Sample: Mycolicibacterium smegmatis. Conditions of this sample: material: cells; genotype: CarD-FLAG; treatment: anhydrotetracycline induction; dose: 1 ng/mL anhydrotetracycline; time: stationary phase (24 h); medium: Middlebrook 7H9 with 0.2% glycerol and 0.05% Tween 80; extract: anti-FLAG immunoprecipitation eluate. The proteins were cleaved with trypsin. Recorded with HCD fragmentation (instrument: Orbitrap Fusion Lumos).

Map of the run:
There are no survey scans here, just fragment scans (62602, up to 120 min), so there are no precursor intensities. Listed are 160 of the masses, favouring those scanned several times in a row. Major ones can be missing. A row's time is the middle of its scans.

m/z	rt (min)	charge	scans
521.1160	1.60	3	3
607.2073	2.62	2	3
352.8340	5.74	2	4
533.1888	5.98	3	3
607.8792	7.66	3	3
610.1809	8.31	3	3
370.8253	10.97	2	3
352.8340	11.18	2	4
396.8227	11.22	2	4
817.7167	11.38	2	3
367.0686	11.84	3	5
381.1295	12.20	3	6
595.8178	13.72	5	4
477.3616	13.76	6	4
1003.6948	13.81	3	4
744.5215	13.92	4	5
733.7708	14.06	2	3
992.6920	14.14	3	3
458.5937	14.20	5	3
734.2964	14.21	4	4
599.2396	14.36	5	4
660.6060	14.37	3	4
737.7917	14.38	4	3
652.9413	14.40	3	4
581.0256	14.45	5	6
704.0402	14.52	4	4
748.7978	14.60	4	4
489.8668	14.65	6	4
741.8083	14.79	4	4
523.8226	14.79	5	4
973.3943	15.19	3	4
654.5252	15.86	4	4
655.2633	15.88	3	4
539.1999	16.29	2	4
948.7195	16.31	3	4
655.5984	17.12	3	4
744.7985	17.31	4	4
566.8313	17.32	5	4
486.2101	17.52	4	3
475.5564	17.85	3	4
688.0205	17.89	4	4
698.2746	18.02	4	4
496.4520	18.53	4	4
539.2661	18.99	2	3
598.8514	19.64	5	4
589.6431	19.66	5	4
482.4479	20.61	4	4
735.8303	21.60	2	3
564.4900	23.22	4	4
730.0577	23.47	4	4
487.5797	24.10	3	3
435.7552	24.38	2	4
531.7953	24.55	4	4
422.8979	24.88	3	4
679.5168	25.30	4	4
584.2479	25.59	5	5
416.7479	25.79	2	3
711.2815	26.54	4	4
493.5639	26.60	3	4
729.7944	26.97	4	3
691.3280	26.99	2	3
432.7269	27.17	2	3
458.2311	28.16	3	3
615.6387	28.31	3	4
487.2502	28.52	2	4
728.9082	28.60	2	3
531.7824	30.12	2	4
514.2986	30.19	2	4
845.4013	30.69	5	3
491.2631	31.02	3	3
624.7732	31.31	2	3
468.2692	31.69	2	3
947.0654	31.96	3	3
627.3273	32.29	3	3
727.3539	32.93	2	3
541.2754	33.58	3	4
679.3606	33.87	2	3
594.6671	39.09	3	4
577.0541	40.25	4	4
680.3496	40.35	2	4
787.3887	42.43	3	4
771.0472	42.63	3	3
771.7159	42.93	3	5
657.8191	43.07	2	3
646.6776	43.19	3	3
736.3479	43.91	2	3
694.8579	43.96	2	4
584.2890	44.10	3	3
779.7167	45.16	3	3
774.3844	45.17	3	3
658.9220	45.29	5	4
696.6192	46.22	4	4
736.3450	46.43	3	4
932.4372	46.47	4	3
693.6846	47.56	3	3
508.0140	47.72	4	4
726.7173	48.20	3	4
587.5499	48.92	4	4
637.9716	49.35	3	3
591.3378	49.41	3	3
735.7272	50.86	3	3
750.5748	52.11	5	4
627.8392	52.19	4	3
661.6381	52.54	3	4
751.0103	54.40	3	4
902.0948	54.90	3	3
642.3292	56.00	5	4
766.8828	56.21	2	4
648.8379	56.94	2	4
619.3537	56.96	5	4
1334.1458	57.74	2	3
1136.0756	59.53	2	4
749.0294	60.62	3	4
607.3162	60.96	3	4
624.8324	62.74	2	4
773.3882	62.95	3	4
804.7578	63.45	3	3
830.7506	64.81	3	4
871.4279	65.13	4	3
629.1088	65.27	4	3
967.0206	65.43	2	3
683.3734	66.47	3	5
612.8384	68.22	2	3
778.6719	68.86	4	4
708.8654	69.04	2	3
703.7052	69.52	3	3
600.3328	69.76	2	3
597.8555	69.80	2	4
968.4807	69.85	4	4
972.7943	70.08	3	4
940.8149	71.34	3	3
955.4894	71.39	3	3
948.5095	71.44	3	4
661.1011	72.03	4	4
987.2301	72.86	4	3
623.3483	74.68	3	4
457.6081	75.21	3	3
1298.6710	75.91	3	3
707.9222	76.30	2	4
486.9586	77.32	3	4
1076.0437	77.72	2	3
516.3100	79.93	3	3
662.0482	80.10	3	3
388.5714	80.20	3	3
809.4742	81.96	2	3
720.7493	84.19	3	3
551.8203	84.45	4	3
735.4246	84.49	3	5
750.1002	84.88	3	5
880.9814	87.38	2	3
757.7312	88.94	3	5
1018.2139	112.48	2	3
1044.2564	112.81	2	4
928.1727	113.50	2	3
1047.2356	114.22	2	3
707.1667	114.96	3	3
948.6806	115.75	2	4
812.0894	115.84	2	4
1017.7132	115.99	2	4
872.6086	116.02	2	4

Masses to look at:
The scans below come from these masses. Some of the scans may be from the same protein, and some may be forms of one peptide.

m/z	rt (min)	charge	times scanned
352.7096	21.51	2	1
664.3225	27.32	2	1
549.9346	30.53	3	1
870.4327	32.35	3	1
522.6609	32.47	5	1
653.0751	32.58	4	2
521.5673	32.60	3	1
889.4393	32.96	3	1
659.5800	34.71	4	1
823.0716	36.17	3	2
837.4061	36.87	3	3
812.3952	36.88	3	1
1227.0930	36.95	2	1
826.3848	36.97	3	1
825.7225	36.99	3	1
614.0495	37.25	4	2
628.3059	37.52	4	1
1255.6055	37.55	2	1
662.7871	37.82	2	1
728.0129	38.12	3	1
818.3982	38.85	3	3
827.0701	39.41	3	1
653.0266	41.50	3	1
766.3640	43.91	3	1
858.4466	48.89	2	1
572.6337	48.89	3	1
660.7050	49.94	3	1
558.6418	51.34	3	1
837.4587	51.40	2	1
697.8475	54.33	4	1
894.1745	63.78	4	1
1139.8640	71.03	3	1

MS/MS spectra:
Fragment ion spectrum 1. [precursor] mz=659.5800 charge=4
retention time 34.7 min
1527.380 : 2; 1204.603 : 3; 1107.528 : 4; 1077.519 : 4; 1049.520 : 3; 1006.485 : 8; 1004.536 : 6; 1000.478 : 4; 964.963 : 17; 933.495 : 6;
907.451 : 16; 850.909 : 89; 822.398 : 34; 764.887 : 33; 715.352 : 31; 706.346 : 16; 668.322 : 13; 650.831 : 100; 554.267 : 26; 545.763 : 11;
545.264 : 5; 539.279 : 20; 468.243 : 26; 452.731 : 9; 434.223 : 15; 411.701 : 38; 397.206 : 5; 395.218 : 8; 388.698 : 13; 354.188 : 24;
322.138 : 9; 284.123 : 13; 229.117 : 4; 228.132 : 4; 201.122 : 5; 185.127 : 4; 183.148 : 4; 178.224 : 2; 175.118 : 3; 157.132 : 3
Best hit: (+26.02)-PAKTDPADLGDVEPLADDTASQARR (likely, 65%); else another sequence or form (unlikely, 35%)
Source protein: Uncharacterized protein (MSMEI_5730, I7GFU6), if the peptide is right
Peak labels:
internal-LA-CO 157.132
y1 175.118
internal-LA 185.127
internal-DL-CO 201.122
internal-DL 229.117
internal-DPA 284.123
b7(2+) 354.188
y7(2+) 395.218
internal-PADL 397.206
b8(2+) 411.701
y12(3+) 434.223
y8(2+) 452.731
b9(2+) 468.243
b5 539.279
b11-H2O(2+) 545.264
y10(2+) 545.763
b11(2+) 554.267
y12(2+) 650.831
b13(2+) 668.322
y13-H2O(2+) 706.346
y13(2+) 715.352
y14(2+) 764.887
b8 822.398
y16(2+) 850.909
y17(2+) 907.451
y18(2+) 964.963
y19(2+) 1000.478
b11 1107.528

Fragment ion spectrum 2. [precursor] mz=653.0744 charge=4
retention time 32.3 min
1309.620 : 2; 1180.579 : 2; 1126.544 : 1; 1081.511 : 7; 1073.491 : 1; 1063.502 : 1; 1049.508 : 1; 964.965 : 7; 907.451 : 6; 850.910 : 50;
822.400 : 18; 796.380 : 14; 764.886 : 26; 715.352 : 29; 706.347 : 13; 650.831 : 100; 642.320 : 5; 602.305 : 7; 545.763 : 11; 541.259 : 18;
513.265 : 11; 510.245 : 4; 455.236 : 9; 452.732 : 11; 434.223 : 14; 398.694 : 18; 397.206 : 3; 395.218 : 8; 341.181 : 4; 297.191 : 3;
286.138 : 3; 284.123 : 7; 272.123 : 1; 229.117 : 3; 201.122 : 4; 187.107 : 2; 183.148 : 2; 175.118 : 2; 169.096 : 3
Best hit: PAKTDPADLGDVEPLADDTASQARR (confident, 99%)
Source protein: Uncharacterized protein (MSMEI_5730, I7GFU6)
Peak labels:
b2 169.096
y1 175.118
internal-DL-CO 201.122
internal-DL 229.117
internal-GDV 272.123
internal-DPA 284.123
internal-DLG 286.138
b3 297.191
b7(2+) 341.181
y7(2+) 395.218
internal-PADL 397.206
b8(2+) 398.694
y12(3+) 434.223
y8(2+) 452.732
b9(2+) 455.236
y9(2+) 510.245
b5 513.265
b11(2+) 541.259
y10(2+) 545.763
y11(2+) 602.305
y12-NH3(2+) 642.320
y12(2+) 650.831
y13-H2O(2+) 706.347
y13(2+) 715.352
y14(2+) 764.886
b8 796.380
y15(2+) 822.400
y16(2+) 850.910
y17(2+) 907.451
y18(2+) 964.965
b11-H2O 1063.502
y10-NH3 1073.491
b11 1081.511
b12 1180.579
b13 1309.620

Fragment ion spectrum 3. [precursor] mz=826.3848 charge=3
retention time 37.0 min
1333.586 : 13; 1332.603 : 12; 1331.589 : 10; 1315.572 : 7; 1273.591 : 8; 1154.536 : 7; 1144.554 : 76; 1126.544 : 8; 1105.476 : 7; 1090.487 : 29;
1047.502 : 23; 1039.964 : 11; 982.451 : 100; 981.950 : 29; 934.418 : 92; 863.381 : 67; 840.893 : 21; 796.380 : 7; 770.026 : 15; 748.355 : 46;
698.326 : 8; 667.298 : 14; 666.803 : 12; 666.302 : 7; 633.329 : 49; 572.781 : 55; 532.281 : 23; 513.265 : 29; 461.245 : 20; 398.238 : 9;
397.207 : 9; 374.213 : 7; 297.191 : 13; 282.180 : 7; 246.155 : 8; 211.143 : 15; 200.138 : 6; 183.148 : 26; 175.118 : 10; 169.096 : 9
Relative to scan 2, this peptide measures about 132.14 Da lighter. Shared peaks include that scan's b2, b3, b5, b8 and y1.
Best hit: PAKTDPADLGDVEPLADDTASQAR + an aluminium ion in place of three protons (+23.958 Da) (site open) (probable, 90%)
Source protein: Uncharacterized protein (MSMEI_5730, I7GFU6)
Peak labels:
b2 169.096
y1 175.118
internal-PL-CO 183.148
internal-AK 200.138
internal-PL 211.143
y2 246.155
internal-PLA 282.180
b3 297.191
y3 374.213
internal-PADL 397.207
b4 398.238
y4 461.245
b5 513.265
y5 532.281
y11(2+) 572.781
y6 633.329
b13(2+) 667.298
y7 748.355
b8 796.380
y8 863.381
y9 934.418
y10 1047.502
b11 1105.476
y11-H2O 1126.544
y11 1144.554
y12 1273.591
b13-H2O 1315.572
b13 1333.586

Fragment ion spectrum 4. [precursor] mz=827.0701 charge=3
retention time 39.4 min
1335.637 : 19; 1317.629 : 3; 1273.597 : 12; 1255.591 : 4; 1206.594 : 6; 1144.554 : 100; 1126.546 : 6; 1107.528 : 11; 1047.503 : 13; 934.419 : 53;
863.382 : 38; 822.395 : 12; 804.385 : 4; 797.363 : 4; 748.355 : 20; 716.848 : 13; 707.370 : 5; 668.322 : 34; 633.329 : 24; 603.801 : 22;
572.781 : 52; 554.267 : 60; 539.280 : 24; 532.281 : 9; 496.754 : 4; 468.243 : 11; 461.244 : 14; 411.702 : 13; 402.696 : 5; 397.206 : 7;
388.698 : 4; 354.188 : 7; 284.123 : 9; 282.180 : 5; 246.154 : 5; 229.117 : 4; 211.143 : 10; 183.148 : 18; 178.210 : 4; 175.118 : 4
Against scan 3, this peptide measures about 2.06 Da heavier. Shared peaks include that scan's y6, y7, y8, y9, y10, y11, y11(2+) and y12. Shifted by that mass, divided by the ion's charge: scan 3's b11 to 1107.528, b13 to 1335.637, b13(2+) to 668.322.
Best hit: (+26.02)-PAKTDPADLGDVEPLADDTASQAR (likely, 80%); else another sequence or form (unlikely, 20%)
Source protein: Uncharacterized protein (MSMEI_5730, I7GFU6), if the peptide is right
Peak labels:
y1 175.118
internal-PL-CO 183.148
internal-PL 211.143
internal-DL 229.117
y2 246.154
internal-PLA 282.180
internal-DPA 284.123
b7(2+) 354.188
internal-PADL 397.206
b8-H2O(2+) 402.696
b8(2+) 411.702
y4 461.244
b9(2+) 468.243
b10(2+) 496.754
y5 532.281
b5 539.280
b11(2+) 554.267
y11(2+) 572.781
b12(2+) 603.801
y6 633.329
b13(2+) 668.322
b7 707.370
b14(2+) 716.848
y7 748.355
b8-H2O 804.385
b8 822.395
y8 863.382
y9 934.419
y10 1047.503
b11 1107.528
y11-H2O 1126.546
y11 1144.554
b12 1206.594
y12-H2O 1255.591
y12 1273.597
b13-H2O 1317.629
b13 1335.637

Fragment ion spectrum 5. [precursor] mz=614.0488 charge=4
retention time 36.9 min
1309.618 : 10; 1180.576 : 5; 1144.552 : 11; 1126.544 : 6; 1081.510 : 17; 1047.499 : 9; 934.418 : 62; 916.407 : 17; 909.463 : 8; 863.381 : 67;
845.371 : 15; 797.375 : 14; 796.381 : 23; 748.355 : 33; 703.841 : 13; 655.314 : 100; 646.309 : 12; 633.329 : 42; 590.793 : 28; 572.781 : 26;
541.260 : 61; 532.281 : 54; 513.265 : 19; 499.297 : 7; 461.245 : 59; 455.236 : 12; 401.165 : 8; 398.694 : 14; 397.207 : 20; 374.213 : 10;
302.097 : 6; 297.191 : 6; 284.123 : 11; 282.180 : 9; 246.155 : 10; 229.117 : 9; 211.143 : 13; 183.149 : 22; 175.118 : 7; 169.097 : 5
Against scan 3, this peptide measures about 23.97 Da lighter. Recurring here: scan 3's y5, y6, y7, y8, y9, y10, y11 and y11(2+). Moved by the same mass, divided by the ion's charge: scan 3's b11 to 1081.510, b13 to 1309.618, b13(2+) to 655.314.
Best hit: PAKTDPADLGDVEPLADDTASQAR (confident, 99%)
Source protein: Uncharacterized protein (MSMEI_5730, I7GFU6)
Peak labels:
b2 169.097
y1 175.118
internal-PL-CO 183.149
internal-PL 211.143
internal-DL 229.117
y2 246.155
internal-PLA 282.180
internal-DPA 284.123
b3 297.191
internal-ADD 302.097
y3 374.213
internal-PADL 397.207
b8(2+) 398.694
internal-DLGD 401.165
b9(2+) 455.236
y4 461.245
b5 513.265
y5 532.281
b11(2+) 541.260
y11(2+) 572.781
b12(2+) 590.793
y6 633.329
b13-H2O(2+) 646.309
b13(2+) 655.314
b14(2+) 703.841
y7 748.355
b8 796.381
y8-H2O 845.371
y8 863.381
b9 909.463
y9-H2O 916.407
y9 934.418
y10 1047.499
b11 1081.510
y11-H2O 1126.544
y11 1144.552
b12 1180.576
b13 1309.618

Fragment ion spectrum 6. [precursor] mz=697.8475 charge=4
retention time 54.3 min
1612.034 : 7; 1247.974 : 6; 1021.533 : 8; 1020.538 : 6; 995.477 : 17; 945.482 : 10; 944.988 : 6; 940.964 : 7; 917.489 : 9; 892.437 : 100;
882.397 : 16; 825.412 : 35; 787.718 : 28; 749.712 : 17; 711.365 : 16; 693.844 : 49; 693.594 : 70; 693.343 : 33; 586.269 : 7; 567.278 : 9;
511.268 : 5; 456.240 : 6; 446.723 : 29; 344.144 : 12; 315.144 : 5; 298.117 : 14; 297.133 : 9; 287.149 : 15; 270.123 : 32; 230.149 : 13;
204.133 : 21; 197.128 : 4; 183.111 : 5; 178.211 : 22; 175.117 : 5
Best hit: QWLDDLELKESFYTKPVEYAEGK (probable, 90%)
Source protein: Hydrogenase-2, large subunit (hybC, A0QUM7)
Peak labels:
internal-PV 197.128
y2 204.133
internal-TK 230.149
a2 287.149
b2-H2O 297.133
b2-NH3 298.117
b2 315.144
internal-LDD 344.144
y8(2+) 446.723
y5 567.278
precursor-H2O(4+) 693.343
precursor-NH3(4+) 693.594
precursor-NH3(4+)+i 693.844
y20(3+) 787.718
y21(3+) 825.412
b7-H2O 882.397
y8 892.437
y16(2+) 944.988
y16(2+)+i 945.482
b8-H2O 995.477
y9 1020.538
y9+i 1021.533

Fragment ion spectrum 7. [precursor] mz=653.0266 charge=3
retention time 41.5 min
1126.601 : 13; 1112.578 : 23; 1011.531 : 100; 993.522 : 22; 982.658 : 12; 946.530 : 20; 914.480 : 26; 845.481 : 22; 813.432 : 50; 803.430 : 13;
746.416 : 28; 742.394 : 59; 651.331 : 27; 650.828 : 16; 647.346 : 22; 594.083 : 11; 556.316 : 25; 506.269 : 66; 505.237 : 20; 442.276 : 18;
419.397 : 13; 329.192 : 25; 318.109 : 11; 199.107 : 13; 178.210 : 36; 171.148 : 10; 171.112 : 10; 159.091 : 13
Best hit: IKNYQVVTPTAWNIGPR (confident, 99%)
Source protein: Hydrogenase-2, large subunit (hybC, A0QUM7)
Peak labels:
imm. W 159.091
internal-IG 171.112
internal-TP 199.107
y3 329.192
y4 442.276
internal-NYQV 505.237
y9(2+) 506.269
y5 556.316
b5 647.346
y6 742.394
b6 746.416
y7 813.432
b7 845.481
y8 914.480
b8 946.530
y9-H2O 993.522
y9 1011.531
y10 1112.578

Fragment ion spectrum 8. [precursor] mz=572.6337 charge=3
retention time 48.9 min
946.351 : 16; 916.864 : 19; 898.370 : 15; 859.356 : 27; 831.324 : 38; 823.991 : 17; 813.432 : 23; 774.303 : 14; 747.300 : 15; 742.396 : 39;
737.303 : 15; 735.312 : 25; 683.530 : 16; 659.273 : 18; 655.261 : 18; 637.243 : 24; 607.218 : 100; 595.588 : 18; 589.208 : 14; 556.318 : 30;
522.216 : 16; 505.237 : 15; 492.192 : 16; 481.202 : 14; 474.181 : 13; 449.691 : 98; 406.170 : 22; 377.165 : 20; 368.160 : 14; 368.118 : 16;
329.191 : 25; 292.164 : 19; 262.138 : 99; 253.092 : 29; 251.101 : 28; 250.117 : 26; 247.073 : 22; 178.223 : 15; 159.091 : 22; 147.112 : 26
Against scan 7, the neutral mass is about 241.18 Da lighter. The peaks in common include that scan's y3, y5, y6 and y7. Moved by the same mass: scan 7's b5 to 406.170 (b3 here), b6 to 505.237 (b4 here).
Best hit: NYQVVTPTAWNIGPR (probable, 90%)
Source protein: Hydrogenase-2, large subunit (hybC, A0QUM7)
Peak labels:
imm. W 159.091
a2 250.117
y3 329.191
b3 406.170
b4 505.237
y5 556.318
y6 742.396
y7 813.432

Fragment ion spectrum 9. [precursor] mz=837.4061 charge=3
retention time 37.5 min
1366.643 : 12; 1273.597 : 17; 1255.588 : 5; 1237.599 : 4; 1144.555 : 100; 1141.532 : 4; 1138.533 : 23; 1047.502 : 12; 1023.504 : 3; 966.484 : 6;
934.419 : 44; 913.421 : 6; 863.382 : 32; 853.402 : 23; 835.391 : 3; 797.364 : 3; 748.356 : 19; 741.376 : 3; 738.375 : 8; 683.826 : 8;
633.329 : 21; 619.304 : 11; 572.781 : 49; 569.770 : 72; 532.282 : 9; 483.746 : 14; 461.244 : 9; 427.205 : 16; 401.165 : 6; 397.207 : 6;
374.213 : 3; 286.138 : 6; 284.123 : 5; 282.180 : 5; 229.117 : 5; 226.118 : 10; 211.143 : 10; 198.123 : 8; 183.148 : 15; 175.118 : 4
Relative to scan 5, this peptide measures about 57.03 Da heavier. Shared peaks include that scan's y5, y6, y7, y8, y9, y10, y11 and y11(2+). Moved by the same mass, divided by the ion's charge: that scan's b8 to 853.402, b8(2+) to 427.205, b9 to 966.484, b9(2+) to 483.746, b11 to 1138.533.
Best hit: (+57.02)-PAKTDPADLGDVEPLADDTASQAR (possible, 55%); else another sequence or form (possible, 45%)
Source protein: Uncharacterized protein (MSMEI_5730, I7GFU6), if the peptide is right
Peak labels:
y1 175.118
internal-PL-CO 183.148
a2 198.123
internal-PL 211.143
b2 226.118
internal-DL 229.117
internal-PLA 282.180
internal-DPA 284.123
internal-DLG 286.138
y3 374.213
internal-PADL 397.207
internal-DLGD 401.165
b8(2+) 427.205
y4 461.244
b9(2+) 483.746
y5 532.282
b11(2+) 569.770
y11(2+) 572.781
b12(2+) 619.304
y6 633.329
b13(2+) 683.826
b7 738.375
y7 748.356
b8-H2O 835.391
b8 853.402
y8 863.382
y18-H2O(2+) 913.421
y9 934.419
b9 966.484
b10 1023.504
y10 1047.502
b11 1138.533
y11 1144.555
b12 1237.599
y12-H2O 1255.588
y12 1273.597
b13 1366.643

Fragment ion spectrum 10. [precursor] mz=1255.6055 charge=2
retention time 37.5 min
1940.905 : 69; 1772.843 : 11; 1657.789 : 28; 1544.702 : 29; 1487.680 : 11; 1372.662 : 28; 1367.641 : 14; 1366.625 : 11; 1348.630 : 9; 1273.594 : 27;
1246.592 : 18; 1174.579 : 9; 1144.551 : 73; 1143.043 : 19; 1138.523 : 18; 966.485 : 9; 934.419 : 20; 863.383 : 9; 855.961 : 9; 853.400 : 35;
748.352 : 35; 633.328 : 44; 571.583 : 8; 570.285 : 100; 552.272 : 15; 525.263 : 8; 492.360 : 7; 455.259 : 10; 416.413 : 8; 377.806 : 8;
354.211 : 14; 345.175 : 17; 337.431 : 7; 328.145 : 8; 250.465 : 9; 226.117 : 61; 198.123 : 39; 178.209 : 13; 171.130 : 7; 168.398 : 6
Against scan 5, this peptide measures about 57.03 Da heavier. Shared peaks include that scan's y6, y7, y8, y9 and y11. Shifted by that mass: scan 5's b5 to 570.285, b8 to 853.400, b9 to 966.485, b11 to 1138.523.
Best hit: (+57.02)-PAKTDPADLGDVEPLADDTASQAR (likely, 75%); else another sequence or form (unlikely, 25%)
Source protein: Uncharacterized protein (MSMEI_5730, I7GFU6), if the peptide is right
Peak labels:
a2 198.123
b2 226.117
internal-KTD 345.175
b3 354.211
b4 455.259
b5-H2O 552.272
b5 570.285
y6 633.328
y7 748.352
b8 853.400
y8 863.383
y9 934.419
b9 966.485
b11 1138.523
y22(2+) 1143.043
y11 1144.551
precursor-H2O(2+) 1246.592
y12 1273.594
b13-H2O 1348.630
y13 1372.662
y14 1487.680
y15 1544.702
y16 1657.789
y19 1940.905

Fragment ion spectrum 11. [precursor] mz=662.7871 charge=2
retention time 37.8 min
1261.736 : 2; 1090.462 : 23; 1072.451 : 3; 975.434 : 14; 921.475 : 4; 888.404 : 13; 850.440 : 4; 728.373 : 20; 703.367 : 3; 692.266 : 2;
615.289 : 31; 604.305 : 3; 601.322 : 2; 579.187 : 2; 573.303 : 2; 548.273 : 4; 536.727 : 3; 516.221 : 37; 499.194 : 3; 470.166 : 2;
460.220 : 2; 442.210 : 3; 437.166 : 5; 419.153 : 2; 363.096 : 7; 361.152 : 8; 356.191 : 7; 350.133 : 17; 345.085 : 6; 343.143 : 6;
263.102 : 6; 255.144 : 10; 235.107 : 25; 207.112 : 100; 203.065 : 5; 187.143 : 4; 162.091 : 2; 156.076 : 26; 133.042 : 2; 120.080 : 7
Best hit: SFDSC(+57.02)LVC(+57.02)TVH (confident, 99%)
Source protein: Hydrogenase-2, large subunit (hybC, A0QUM7)
Peak labels:
imm. F 120.080
imm. C(cam) 133.042
y1 156.076
internal-DS 203.065
a2 207.112
b2 235.107
y2 255.144
internal-FD 263.102
internal-SC(+57.02)L-H2O 343.143
internal-DSC(+57.02)-H2O 345.085
b3 350.133
y3 356.191
internal-SC(+57.02)L 361.152
internal-DSC(+57.02) 363.096
b4-H2O 419.153
b4 437.166
internal-SC(+57.02)LV 460.220
y4 516.221
y9-H2O(2+) 536.727
b5-H2O 579.187
y5 615.289
b6-H2O 692.266
y6 728.373
y7 888.404
y8 975.434
y9-H2O 1072.451
y9 1090.462

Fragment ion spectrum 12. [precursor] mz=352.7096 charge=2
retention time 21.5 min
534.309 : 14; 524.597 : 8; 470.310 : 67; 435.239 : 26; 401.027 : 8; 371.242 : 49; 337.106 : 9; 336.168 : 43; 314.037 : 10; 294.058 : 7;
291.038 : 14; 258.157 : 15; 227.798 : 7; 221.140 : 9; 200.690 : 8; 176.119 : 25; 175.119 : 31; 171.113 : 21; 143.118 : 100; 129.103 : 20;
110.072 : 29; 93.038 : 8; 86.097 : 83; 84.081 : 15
Best hit: no reliable match

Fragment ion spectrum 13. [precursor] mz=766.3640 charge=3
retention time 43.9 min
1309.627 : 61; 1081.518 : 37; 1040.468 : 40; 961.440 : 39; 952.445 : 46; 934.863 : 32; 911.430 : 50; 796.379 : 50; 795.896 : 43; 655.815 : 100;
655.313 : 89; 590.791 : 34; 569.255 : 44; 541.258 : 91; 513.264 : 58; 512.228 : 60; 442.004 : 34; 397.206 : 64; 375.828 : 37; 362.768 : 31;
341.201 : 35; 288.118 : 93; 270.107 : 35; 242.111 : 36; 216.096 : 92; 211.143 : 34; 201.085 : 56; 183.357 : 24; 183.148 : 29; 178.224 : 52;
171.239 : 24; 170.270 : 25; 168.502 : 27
Relative to scan 5, this peptide measures about 156.10 Da lighter. Shared peaks include that scan's b5, b8, b11, b11(2+), b12(2+), b13 and b13(2+).
Best hit: PAKTDPADLGDVEPLADDTASQA (probable, 90%)
Source protein: Uncharacterized protein (MSMEI_5730, I7GFU6)
Peak labels:
internal-PL-CO 183.148
y2-NH3 201.085
internal-PL 211.143
internal-SQ 216.096
y3-NH3 288.118
internal-PADL 397.206
internal-PLADD 512.228
b5 513.264
b11(2+) 541.258
internal-PADLGD 569.255
b12(2+) 590.791
b13(2+) 655.313
b13(2+)+i 655.815
b16(2+) 795.896
b8 796.379
b19-H2O(2+) 952.445
b19(2+) 961.440
b11 1081.518
b13 1309.627

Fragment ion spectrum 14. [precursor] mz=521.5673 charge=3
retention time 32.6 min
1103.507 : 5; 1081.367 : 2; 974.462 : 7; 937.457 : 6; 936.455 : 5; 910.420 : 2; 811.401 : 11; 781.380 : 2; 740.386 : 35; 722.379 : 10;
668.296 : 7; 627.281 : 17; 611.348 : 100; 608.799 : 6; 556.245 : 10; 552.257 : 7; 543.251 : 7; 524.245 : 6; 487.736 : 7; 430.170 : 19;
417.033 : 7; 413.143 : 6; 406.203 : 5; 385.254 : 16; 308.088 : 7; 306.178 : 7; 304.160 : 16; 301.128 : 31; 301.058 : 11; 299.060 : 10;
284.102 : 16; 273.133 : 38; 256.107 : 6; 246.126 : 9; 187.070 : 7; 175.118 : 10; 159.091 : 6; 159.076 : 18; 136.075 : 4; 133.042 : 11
Best hit: DAC(+57.02)LEYALAHDER (confident, 99%)
Source protein: Transcriptional regulator WhiB2 (whiB2, A0QTG3)
Peak labels:
imm. C(cam) 133.042
imm. Y 136.075
a2 159.076
y1 175.118
b2 187.070
y2 304.160
y7(2+) 406.203
y8(2+) 487.736
y9-H2O(2+) 543.251
y9(2+) 552.257
y4 556.245
y10(2+) 608.799
y5 627.281
y7 811.401
y8 974.462
y9 1103.507
Likely interfering peptide: NWEPEPLR (2+, m/z 520.76): b2 301.128, y3 385.254, b3 430.170, y5 611.348, y6 740.386

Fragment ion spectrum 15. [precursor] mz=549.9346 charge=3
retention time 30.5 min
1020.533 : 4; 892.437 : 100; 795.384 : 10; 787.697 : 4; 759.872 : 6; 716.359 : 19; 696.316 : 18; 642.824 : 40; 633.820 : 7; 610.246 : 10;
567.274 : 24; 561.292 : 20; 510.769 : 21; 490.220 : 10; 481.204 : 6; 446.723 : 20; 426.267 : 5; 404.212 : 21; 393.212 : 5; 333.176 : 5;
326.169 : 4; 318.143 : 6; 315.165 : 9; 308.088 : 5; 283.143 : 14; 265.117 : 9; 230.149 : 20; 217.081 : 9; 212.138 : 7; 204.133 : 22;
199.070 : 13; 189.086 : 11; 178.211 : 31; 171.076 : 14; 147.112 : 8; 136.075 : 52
Relative to scan 6, this peptide measures about 1140.58 Da lighter. Recurring here: scan 6's y2, y5, y8, y8(2+) and y9.
Best hit: ESFYTKPVEYAEGK (confident, 99%)
Source protein: Hydrogenase-2, large subunit (hybC, A0QUM7)
Peak labels:
imm. Y 136.075
y1 147.112
a2 189.086
b2-H2O 199.070
y2 204.133
internal-TK-H2O 212.138
b2 217.081
internal-TK 230.149
internal-YT 265.117
y3-H2O 315.165
internal-PVE 326.169
y3 333.176
internal-YTK 393.212
y4 404.212
internal-TKPV 426.267
y8(2+) 446.723
y9(2+) 510.769
y10(2+) 561.292
y5 567.274
b5-H2O 610.246
y11-H2O(2+) 633.820
y11(2+) 642.824
y6 696.316
y12(2+) 716.359
y13(2+) 759.872
y7 795.384
y8 892.437
y9 1020.533

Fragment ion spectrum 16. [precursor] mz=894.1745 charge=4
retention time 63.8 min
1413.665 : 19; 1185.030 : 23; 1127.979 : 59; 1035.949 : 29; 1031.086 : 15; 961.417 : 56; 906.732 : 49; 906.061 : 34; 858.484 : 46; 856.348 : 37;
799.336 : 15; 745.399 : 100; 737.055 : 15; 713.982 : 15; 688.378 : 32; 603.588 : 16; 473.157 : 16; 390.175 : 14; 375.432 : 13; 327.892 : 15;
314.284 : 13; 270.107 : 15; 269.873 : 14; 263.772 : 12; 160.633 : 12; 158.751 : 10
Best hit: RMAASAPDAETHQDDDPLFADIYNAIGPSVMVR (probable, 90%)
Source protein: Hydrogenase-2, large subunit (hybC, A0QUM7)
Peak labels:
b17(3+) 603.588
y6 688.378
b20(3+) 713.982
y7 745.399
b16(2+) 856.348
y8 858.484
b25(3+) 906.061
b18(2+) 961.417
b21(2+) 1127.979

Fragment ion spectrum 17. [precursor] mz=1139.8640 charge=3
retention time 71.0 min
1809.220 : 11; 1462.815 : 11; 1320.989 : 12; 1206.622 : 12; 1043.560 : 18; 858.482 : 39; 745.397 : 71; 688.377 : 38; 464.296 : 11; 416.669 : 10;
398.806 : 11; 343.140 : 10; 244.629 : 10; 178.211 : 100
Against scan 16, the neutral mass is about 156.10 Da lighter. Recurring here: scan 16's y6, y7 and y8.
Best hit: MAASAPDAETHQDDDPLFADIYNAIGPSVMVR (possible, 60%); else another sequence or form (possible, 40%)
Source protein: Hydrogenase-2, large subunit (hybC, A0QUM7), if the peptide is right
Peak labels:
b4-H2O 343.140
y6 688.377
y7 745.397
y8 858.482
y10 1043.560
y11 1206.622

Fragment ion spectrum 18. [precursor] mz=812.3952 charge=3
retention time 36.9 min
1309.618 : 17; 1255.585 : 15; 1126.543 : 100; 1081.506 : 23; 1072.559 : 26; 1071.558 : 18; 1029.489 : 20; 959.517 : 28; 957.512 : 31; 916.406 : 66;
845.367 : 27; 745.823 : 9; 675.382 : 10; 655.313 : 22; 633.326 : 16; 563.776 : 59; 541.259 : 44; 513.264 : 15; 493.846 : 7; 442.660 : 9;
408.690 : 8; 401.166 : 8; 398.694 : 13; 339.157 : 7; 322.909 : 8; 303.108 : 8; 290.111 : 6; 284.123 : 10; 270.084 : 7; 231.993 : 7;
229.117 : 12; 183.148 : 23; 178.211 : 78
Best hit: PAKTDPADLGDVEPLAD(-18.01)DTASQAR (unlikely, 20%); else PAKTDPADLGDVEPLADD(-18.01)TASQAR (unlikely, 20%); else another sequence or form (possible, 60%)
Too few site-determining ions to place the modification firmly.
Source protein: Uncharacterized protein (MSMEI_5730, I7GFU6), if the peptide is right
Peak labels, taking the likeliest candidate:
internal-DL 229.117
internal-DPA 284.123
b8(2+) 398.694
internal-DLGD 401.166
b5 513.264
b11(2+) 541.259
y11(2+) 563.776
y6 633.326
b13(2+) 655.313
y8 845.367
y9 916.406
y10 1029.489
b11 1081.506
y11 1126.543
y12 1255.585
b13 1309.618

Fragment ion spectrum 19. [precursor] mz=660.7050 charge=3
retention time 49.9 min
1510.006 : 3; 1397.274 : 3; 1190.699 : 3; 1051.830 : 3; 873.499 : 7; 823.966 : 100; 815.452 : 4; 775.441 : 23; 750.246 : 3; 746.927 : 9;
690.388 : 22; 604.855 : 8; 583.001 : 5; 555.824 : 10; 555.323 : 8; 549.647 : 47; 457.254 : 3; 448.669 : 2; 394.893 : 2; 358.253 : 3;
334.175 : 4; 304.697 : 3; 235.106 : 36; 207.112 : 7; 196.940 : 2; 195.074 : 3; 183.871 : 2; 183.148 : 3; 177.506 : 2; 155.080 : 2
Best hit: YAVPGLGNVPLETGPLARR (probable, 90%)
Source protein: Hydrogenase-2, large subunit (hybC, A0QUM7)
Peak labels:
internal-PG 155.080
a2 207.112
b2 235.106
b3 334.175
y16(3+) 549.647
y10(2+) 555.323
y10(2+)+i 555.824
y11(2+) 604.855
y13(2+) 690.388
y14(2+) 746.927
y15(2+) 775.441
y16-NH3(2+) 815.452
y16(2+) 823.966
y17(2+) 873.499
y11-H2O 1190.699

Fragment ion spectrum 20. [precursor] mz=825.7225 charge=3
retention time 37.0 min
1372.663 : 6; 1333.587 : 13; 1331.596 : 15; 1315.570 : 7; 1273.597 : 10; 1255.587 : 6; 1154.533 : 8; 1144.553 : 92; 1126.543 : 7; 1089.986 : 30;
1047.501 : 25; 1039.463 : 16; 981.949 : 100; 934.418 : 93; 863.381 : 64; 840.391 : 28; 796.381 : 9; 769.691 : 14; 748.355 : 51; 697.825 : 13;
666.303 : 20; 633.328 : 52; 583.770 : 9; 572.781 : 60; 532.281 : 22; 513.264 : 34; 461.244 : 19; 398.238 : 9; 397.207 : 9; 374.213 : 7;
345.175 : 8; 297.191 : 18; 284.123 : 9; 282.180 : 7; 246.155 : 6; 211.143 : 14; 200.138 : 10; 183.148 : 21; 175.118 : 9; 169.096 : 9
Best hit: no reliable match

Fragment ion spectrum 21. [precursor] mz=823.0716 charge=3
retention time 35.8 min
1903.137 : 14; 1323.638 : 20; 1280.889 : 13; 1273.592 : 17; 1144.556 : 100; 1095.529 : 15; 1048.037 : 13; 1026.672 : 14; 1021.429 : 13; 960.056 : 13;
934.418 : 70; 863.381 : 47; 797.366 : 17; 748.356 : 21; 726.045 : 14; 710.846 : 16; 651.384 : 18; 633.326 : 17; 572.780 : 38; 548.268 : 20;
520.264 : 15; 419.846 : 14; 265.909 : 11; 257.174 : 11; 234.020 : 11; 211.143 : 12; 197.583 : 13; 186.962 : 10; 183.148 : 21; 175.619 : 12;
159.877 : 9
Best hit: PAKTD(+14.02)PADLGDVEPLADDTASQAR (unlikely, 10%); else PAKTDPAD(+14.02)LGDVEPLADDTASQAR (unlikely, 10%); else PAKTDPADLGD(+14.02)VEPLADDTASQAR (unlikely, 10%); else PAK(+14.02)TDPADLGDVEPLADDTASQAR (unlikely, 5%); else another sequence or form (likely, 65%)
Too few site-determining ions to place the modification firmly.
Source protein: Uncharacterized protein (MSMEI_5730, I7GFU6), if the peptide is right
Peak labels, taking the likeliest candidate:
internal-PL-CO 183.148
internal-PL 211.143
b11(2+) 548.268
y11(2+) 572.780
y6 633.326
b14(2+) 710.846
y7 748.356
y8 863.381
y9 934.418
b11 1095.529
y11 1144.556
y12 1273.592
b13 1323.638

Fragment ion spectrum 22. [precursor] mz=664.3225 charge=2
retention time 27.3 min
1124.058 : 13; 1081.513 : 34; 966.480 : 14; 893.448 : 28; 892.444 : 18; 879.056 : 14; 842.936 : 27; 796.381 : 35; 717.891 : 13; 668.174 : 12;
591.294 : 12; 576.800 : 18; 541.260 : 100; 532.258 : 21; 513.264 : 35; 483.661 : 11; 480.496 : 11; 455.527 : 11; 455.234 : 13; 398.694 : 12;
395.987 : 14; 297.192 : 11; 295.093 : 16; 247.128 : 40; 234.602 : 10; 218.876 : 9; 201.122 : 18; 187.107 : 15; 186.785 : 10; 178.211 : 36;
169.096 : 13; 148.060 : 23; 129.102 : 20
Relative to scan 13, the neutral mass is about 969.44 Da lighter. The peaks in common include scan 13's b5, b8, b11 and b11(2+).
Best hit: PAKTDPADLGDVE (confident, 99%)
Source protein: Uncharacterized protein (MSMEI_5730, I7GFU6)
Peak labels:
y1 148.060
b2 169.096
y2 247.128
b3 297.192
b8(2+) 398.694
b9(2+) 455.234
b5 513.264
y5 532.258
b11(2+) 541.260
b8 796.381
b9-NH3 892.444
b10 966.480
b11 1081.513

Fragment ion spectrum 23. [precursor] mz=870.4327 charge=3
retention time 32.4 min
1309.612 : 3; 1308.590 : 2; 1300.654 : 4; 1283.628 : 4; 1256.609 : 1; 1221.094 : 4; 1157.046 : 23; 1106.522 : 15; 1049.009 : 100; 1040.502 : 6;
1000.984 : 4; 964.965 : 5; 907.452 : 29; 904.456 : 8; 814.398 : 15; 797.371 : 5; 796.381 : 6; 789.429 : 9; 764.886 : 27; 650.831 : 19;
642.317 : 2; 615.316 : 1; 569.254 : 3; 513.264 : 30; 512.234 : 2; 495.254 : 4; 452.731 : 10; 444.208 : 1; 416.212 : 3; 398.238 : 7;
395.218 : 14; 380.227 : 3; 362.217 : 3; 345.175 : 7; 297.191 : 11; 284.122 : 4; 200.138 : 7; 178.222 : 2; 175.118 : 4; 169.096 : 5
Same neutral mass as scan 2, at another charge and at about the same time. Shared peaks include that scan's b13, y1, y7(2+), y8(2+), y12(2+), y14(2+), y17(2+) and y18(2+).
Best hit: PAKTDPADLGDVEPLADDTASQARR (confident, 99%)
Source protein: Uncharacterized protein (MSMEI_5730, I7GFU6)
Peak labels:
b2 169.096
y1 175.118
internal-AK 200.138
internal-DPA 284.122
b3 297.191
internal-KTD 345.175
b4-H2O 380.227
y7(2+) 395.218
b4 398.238
internal-AKTD 416.212
y8(2+) 452.731
b5-H2O 495.254
internal-PLADD 512.234
b5 513.264
internal-PADLGD 569.254
y12-NH3(2+) 642.317
y12(2+) 650.831
y14(2+) 764.886
y7 789.429
b8 796.381
y23(3+) 814.398
y8 904.456
y17(2+) 907.452
y18(2+) 964.965
y20(2+) 1049.009
y21(2+) 1106.522
y22(2+) 1157.046
y23(2+) 1221.094
y24(2+) 1256.609
y12-NH3 1283.628
y12 1300.654
b13 1309.612

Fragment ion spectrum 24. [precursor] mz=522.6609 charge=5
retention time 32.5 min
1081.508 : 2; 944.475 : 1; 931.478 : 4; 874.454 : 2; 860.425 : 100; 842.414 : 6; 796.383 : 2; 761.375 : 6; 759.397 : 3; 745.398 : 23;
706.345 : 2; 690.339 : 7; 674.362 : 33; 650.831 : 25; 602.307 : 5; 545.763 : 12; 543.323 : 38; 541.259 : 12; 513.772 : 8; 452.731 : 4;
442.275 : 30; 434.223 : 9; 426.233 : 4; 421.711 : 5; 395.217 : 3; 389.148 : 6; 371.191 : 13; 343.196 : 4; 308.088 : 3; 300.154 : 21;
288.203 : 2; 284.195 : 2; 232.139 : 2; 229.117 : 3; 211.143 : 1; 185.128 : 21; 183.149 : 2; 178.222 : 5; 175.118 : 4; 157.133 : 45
The same neutral mass as scan 2, at another charge and at about the same time. Shared peaks include that scan's b11(2+), y1, y7(2+), y8(2+), y10(2+), y11(2+), y12(2+) and y12(3+).
Best hit: PAKTDPADLGDVEPLADDTASQARR (probable, 90%)
Source protein: Uncharacterized protein (MSMEI_5730, I7GFU6)
Peak labels:
y1 175.118
y7(2+) 395.217
y12(3+) 434.223
y8(2+) 452.731
b11(2+) 541.259
y10(2+) 545.763
y11(2+) 602.307
y12(2+) 650.831
y13-H2O(2+) 706.345
b8 796.383
b11 1081.508
Likely interfering peptide: AIDAMTPIGR (2+, m/z 522.78): b2 185.128, y2 232.139, b3 300.154, b4 371.191, y4 442.275, y5 543.323, y6 674.362, y7 745.398, y8 860.425

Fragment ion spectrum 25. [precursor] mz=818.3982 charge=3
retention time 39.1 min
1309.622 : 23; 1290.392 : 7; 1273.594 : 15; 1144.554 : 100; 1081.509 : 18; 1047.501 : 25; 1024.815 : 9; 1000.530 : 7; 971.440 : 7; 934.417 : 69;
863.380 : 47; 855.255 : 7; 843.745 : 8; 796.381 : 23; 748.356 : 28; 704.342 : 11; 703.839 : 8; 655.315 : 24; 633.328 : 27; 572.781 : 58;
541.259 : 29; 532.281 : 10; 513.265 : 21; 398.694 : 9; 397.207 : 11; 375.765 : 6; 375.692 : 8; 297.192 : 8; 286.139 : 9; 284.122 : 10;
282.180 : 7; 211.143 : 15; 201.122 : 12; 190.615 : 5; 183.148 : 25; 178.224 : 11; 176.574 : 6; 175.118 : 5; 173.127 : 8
Same neutral mass as scan 5, at another charge, but 2 min later. The peaks in common include scan 5's y5, y6, y7, y8, y9, y10, y11 and y11(2+).
Best hit: PAKTDPADLGDVEPLADDTASQAR (confident, 99%)
Source protein: Uncharacterized protein (MSMEI_5730, I7GFU6)
Peak labels:
y1 175.118
internal-PL-CO 183.148
b4-H2O(2+) 190.615
internal-PL 211.143
internal-PLA 282.180
internal-DPA 284.122
internal-DLG 286.139
b3 297.192
internal-PADL 397.207
b8(2+) 398.694
b5 513.265
y5 532.281
b11(2+) 541.259
y11(2+) 572.781
y6 633.328
b13(2+) 655.315
b14(2+) 703.839
b14(2+)+i 704.342
y7 748.356
b8 796.381
y8 863.380
y9 934.417
y10 1047.501
b11 1081.509
y11 1144.554
y12 1273.594
b13 1309.622

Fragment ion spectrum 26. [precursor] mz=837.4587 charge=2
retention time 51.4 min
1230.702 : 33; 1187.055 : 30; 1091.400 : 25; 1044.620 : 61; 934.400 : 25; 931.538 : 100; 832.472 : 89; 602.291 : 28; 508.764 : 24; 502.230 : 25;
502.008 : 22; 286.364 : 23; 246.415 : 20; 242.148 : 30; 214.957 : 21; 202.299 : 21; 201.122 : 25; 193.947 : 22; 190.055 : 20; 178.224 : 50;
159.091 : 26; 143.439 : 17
Best hit: GALSDWIVIEDSKIK (probable, 90%)
Source protein: Hydrogenase-2, large subunit (hybC, A0QUM7)
Peak labels:
imm. W 159.091
internal-LS 201.122
b3 242.148
internal-LSDW 502.230
y7 832.472
y8 931.538
y9 1044.620
y10 1230.702

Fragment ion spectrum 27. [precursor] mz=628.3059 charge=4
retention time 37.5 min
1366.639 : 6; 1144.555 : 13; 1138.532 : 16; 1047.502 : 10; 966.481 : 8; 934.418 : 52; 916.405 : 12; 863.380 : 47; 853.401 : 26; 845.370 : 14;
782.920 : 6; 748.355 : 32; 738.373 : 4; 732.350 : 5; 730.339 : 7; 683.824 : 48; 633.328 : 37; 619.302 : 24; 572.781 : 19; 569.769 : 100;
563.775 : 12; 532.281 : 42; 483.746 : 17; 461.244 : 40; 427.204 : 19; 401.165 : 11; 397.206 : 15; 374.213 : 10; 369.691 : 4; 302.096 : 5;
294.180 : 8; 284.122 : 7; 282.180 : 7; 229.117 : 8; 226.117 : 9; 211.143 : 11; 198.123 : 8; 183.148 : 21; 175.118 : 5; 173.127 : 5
Against scan 25, this peptide measures about 57.02 Da heavier. The peaks in common include scan 25's y5, y6, y7, y8, y9, y10, y11 and y11(2+). Shifted by that mass, divided by the ion's charge: that scan's b8 to 853.401, b8(2+) to 427.204, b11 to 1138.532, b11(2+) to 569.769, b13 to 1366.639.
Best hit: (+57.02)-PAKTDPADLGDVEPLADDTASQAR (possible, 50%); else PAK(+57.02)TDPADLGDVEPLADDTASQAR (unlikely, 5%); else another sequence or form (possible, 45%)
Too few site-determining ions to place the modification firmly.
Source protein: Uncharacterized protein (MSMEI_5730, I7GFU6), if the peptide is right
Peak labels, taking the likeliest candidate:
y1 175.118
internal-PL-CO 183.148
a2 198.123
internal-PL 211.143
b2 226.117
internal-DL 229.117
internal-PLA 282.180
internal-DPA 284.122
internal-ADD 302.096
b7(2+) 369.691
y3 374.213
internal-PADL 397.206
internal-DLGD 401.165
b8(2+) 427.204
y4 461.244
b9(2+) 483.746
y5 532.281
y11-H2O(2+) 563.775
b11(2+) 569.769
y11(2+) 572.781
b12(2+) 619.302
y6 633.328
b13(2+) 683.824
y7-H2O 730.339
b14(2+) 732.350
b7 738.373
y7 748.355
y8-H2O 845.370
b8 853.401
y8 863.380
y9-H2O 916.405
y9 934.418
b9 966.481
y10 1047.502
b11 1138.532
y11 1144.555
b13 1366.639

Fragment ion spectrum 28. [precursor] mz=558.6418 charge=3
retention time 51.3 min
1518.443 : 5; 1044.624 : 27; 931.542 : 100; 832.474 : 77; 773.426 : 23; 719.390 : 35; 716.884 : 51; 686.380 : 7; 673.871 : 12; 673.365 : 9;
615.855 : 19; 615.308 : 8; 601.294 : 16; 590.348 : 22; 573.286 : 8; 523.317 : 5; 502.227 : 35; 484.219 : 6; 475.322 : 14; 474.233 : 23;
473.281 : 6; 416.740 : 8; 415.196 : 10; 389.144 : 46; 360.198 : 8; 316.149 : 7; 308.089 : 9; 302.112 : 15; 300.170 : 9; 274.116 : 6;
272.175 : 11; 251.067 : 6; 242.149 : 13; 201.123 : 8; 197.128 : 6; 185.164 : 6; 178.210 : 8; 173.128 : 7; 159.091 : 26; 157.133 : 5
Same neutral mass as scan 26, at another charge and at about the same time. The peaks in common include scan 26's b3, y7, y8 and y9.
Best hit: GALSDWIVIEDSKIK (confident, 99%)
Source protein: Hydrogenase-2, large subunit (hybC, A0QUM7)
Peak labels:
imm. W 159.091
internal-LS-CO 173.128
internal-LS 201.123
b3 242.149
internal-WI-CO 272.175
internal-DW-CO 274.116
internal-WI 300.170
internal-DW 302.112
internal-LSD 316.149
y6(2+) 360.198
internal-SDW 389.144
internal-DWI 415.196
y7(2+) 416.740
y4 475.322
internal-LSDW 502.227
y5 590.348
y10(2+) 615.855
y11(2+) 673.365
y11(2+)+i 673.871
y12(2+) 716.884
y6 719.390
y13(2+) 773.426
y7 832.474
y8 931.542
y9 1044.624

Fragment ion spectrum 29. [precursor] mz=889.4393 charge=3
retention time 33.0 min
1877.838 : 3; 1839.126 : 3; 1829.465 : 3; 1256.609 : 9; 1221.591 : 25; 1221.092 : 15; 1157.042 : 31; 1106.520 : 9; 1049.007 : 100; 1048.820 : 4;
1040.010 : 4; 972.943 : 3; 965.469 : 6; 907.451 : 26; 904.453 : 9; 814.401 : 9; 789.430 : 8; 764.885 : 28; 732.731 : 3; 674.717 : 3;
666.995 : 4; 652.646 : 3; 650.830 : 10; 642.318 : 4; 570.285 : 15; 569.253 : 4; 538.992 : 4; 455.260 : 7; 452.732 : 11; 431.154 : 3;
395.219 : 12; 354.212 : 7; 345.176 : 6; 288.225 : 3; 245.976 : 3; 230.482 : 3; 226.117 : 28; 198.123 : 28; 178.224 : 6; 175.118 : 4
Best hit: (+57.02)-PAKTDPADLGDVEPLADDTASQARR (possible, 40%); else another sequence or form (possible, 60%)
Source protein: Uncharacterized protein (MSMEI_5730, I7GFU6), if the peptide is right
Peak labels:
y1 175.118
a2 198.123
b2 226.117
internal-KTD 345.176
b3 354.212
y7(2+) 395.219
y8(2+) 452.732
b4 455.260
internal-PADLGD 569.253
b5 570.285
y12-NH3(2+) 642.318
y12(2+) 650.830
y14(2+) 764.885
y7 789.430
y23(3+) 814.401
y8 904.453
y17(2+) 907.451
y20-H2O(2+) 1040.010
y20(2+) 1049.007
y21(2+) 1106.520
y22(2+) 1157.042
y23(2+) 1221.092
y23(2+)+i 1221.591
y24(2+) 1256.609

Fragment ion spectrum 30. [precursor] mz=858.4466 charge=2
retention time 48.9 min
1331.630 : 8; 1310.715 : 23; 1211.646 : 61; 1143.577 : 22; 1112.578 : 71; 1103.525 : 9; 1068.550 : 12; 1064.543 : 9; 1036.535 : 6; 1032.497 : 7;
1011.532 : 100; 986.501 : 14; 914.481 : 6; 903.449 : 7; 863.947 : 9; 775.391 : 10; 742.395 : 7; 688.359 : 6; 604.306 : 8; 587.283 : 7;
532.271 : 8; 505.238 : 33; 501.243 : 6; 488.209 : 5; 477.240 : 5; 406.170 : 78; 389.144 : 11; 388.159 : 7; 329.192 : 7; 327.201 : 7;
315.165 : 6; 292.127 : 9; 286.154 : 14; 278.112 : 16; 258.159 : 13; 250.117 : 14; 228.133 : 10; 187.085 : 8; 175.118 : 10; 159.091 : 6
Same neutral mass as scan 8, in a different charge state and at about the same time. Shared peaks include scan 8's b3, b4, y3 and y6.
Best hit: NYQVVTPTAWNIGPR (confident, 99%)
Source protein: Hydrogenase-2, large subunit (hybC, A0QUM7)
Peak labels:
imm. W 159.091
y1 175.118
internal-QV 228.133
a2 250.117
b2 278.112
internal-YQ 292.127
internal-QVV 327.201
y3 329.192
b3-H2O 388.159
b3-NH3 389.144
b3 406.170
a4 477.240
b4-NH3 488.209
b4 505.238
b5-NH3 587.283
b5 604.306
y6 742.395
b8 903.449
y8 914.481
y9 1011.532
y10 1112.578
y11 1211.646
y12 1310.715
Likely interfering peptide: VWSAGVSASPLGKDLAEQSGVELDR (3+, m/z 857.77): b2 286.154, b5 501.243, y4 532.271, y6 688.359, y7 775.391, y9 1032.497, y10 1103.525, y12 1331.630

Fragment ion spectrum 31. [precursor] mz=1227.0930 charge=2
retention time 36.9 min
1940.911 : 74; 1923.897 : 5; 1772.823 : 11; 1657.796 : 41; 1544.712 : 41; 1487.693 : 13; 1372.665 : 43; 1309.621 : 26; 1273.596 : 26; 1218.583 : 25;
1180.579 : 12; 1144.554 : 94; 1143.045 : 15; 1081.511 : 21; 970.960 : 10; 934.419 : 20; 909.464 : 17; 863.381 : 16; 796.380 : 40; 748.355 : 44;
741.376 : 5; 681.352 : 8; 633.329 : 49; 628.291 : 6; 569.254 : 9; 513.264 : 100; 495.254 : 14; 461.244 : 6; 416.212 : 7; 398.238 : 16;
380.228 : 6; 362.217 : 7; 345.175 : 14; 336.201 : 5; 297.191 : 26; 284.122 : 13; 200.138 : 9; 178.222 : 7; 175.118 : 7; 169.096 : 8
The same neutral mass as scan 25, at another charge, but 2 min earlier. Recurring here: scan 25's b13, y1, y6, y7, y8, y9, y11 and y12.
Best hit: PAKTDPADLGDVEPLADDTASQAR (confident, 99%)
Source protein: Uncharacterized protein (MSMEI_5730, I7GFU6)
Peak labels:
b2 169.096
y1 175.118
internal-AK 200.138
internal-DPA 284.122
b3 297.191
internal-KTD 345.175
b4-H2O 380.228
b4 398.238
internal-AKTD 416.212
y4 461.244
b5-H2O 495.254
b5 513.264
internal-PADLGD 569.254
y12-H2O(2+) 628.291
y6 633.329
b7 681.352
y7 748.355
b8 796.380
y8 863.381
b9 909.464
y9 934.419
y19(2+) 970.960
b11 1081.511
y22(2+) 1143.045
y11 1144.554
b12 1180.579
precursor-NH3(2+) 1218.583
y12 1273.596
b13 1309.621
y13 1372.665
y14 1487.693
y15 1544.712
y16 1657.796
y17 1772.823
y19-NH3 1923.897
y19 1940.911

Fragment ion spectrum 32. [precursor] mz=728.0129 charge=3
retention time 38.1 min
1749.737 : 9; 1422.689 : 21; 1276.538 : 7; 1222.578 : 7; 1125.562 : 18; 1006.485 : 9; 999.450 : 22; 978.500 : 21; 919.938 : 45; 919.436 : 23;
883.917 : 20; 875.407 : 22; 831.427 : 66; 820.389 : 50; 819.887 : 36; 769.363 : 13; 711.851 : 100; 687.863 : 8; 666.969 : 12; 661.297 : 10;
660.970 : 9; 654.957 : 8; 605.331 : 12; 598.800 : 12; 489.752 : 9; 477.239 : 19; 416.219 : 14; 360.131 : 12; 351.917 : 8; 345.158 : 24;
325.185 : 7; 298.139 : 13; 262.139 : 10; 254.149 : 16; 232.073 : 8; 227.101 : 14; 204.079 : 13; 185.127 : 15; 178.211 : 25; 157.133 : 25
Best hit: ALC(+57.02)AQTDPEAFFPEKGGSTR (confident, 99%)
Source protein: Transcriptional regulator WhiB2 (whiB2, A0QTG3)
Peak labels:
a2 157.133
b2 185.127
internal-C(+57.02)A-CO 204.079
internal-PE 227.101
internal-C(+57.02)A 232.073
internal-PEA 298.139
b3 345.158
internal-C(+57.02)AQ 360.131
y8(2+) 416.219
y5 477.239
y9(2+) 489.752
y11(2+) 598.800
y6 605.331
y13(2+) 711.851
y14(2+) 769.363
y15(2+) 819.887
y15(2+)+i 820.389
y8 831.427
y16-NH3(2+) 875.407
y16(2+) 883.917
y17(2+) 919.436
y17(2+)+i 919.938
y9 978.500
y18(2+) 999.450
y10 1125.562
y13 1422.689

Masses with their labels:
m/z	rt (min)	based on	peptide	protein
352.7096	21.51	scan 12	not assigned	-
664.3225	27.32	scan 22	PAKTDPADLGDVE	Uncharacterized protein (I7GFU6)
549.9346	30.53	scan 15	ESFYTKPVEYAEGK	hybC
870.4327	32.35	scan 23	PAKTDPADLGDVEPLADDTASQARR	Uncharacterized protein (I7GFU6)
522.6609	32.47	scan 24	PAKTDPADLGDVEPLADDTASQARR	Uncharacterized protein (I7GFU6)
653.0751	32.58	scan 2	PAKTDPADLGDVEPLADDTASQARR	Uncharacterized protein (I7GFU6)
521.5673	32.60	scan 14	DAC(+57.02)LEYALAHDER	whiB2
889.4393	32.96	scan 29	(+57.02)-PAKTDPADLGDVEPLADDTASQARR (only a guess)	Uncharacterized protein (I7GFU6), if the peptide is right
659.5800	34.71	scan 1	(+26.02)-PAKTDPADLGDVEPLADDTASQARR (uncertain)	Uncharacterized protein (I7GFU6), if the peptide is right
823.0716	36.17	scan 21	PAKTD(+14.02)PADLGDVEPLADDTASQAR (only a guess)	Uncharacterized protein (I7GFU6), if the peptide is right
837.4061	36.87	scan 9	(+57.02)-PAKTDPADLGDVEPLADDTASQAR (uncertain)	Uncharacterized protein (I7GFU6), if the peptide is right
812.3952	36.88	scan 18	PAKTDPADLGDVEPLAD(-18.01)DTASQAR (only a guess)	Uncharacterized protein (I7GFU6), if the peptide is right
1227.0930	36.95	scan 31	PAKTDPADLGDVEPLADDTASQAR	Uncharacterized protein (I7GFU6)
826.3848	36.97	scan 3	PAKTDPADLGDVEPLADDTASQAR and an aluminium ion in place of three protons (+23.958 Da), position not fixed by the fragments	Uncharacterized protein (I7GFU6)
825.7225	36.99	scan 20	not assigned	-
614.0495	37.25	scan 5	PAKTDPADLGDVEPLADDTASQAR	Uncharacterized protein (I7GFU6)
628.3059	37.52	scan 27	(+57.02)-PAKTDPADLGDVEPLADDTASQAR (uncertain)	Uncharacterized protein (I7GFU6), if the peptide is right
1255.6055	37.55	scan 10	(+57.02)-PAKTDPADLGDVEPLADDTASQAR (uncertain)	Uncharacterized protein (I7GFU6), if the peptide is right
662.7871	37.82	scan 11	SFDSC(+57.02)LVC(+57.02)TVH	hybC
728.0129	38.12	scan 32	ALC(+57.02)AQTDPEAFFPEKGGSTR	whiB2
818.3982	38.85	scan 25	PAKTDPADLGDVEPLADDTASQAR	Uncharacterized protein (I7GFU6)
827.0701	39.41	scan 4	(+26.02)-PAKTDPADLGDVEPLADDTASQAR (uncertain)	Uncharacterized protein (I7GFU6), if the peptide is right
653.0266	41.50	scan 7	IKNYQVVTPTAWNIGPR	hybC
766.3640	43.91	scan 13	PAKTDPADLGDVEPLADDTASQA	Uncharacterized protein (I7GFU6)
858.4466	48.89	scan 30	NYQVVTPTAWNIGPR	hybC
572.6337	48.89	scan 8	NYQVVTPTAWNIGPR	hybC
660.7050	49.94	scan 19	YAVPGLGNVPLETGPLARR	hybC
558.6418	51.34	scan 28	GALSDWIVIEDSKIK	hybC
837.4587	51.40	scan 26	GALSDWIVIEDSKIK	hybC
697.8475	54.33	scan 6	QWLDDLELKESFYTKPVEYAEGK	hybC
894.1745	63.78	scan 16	RMAASAPDAETHQDDDPLFADIYNAIGPSVMVR	hybC
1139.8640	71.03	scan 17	MAASAPDAETHQDDDPLFADIYNAIGPSVMVR (uncertain)	hybC, if the peptide is right

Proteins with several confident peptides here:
- Scans 2, 3, 5, 13, 22, 23, 24, 25 and 31: 4 peptides of Uncharacterized protein (MSMEI_5730, I7GFU6). These scans cover residues 2-26 of its 54 residues. Scans 1, 4, 9, 10, 18, 21, 27 and 29 may belong here too.
- Scans 6, 7, 8, 11, 15, 16, 19, 26, 28 and 30: 8 peptides of Hydrogenase-2, large subunit (hybC, A0QUM7). These scans cover residues 345-395, 412-434, 444-473 and 506-516 of its 535 residues. Scan 17 may belong here too.
- Scans 14 and 32: 2 peptides of Transcriptional regulator WhiB2 (whiB2, A0QTG3). These scans cover residues 65-84 and 97-109 of its 129 residues.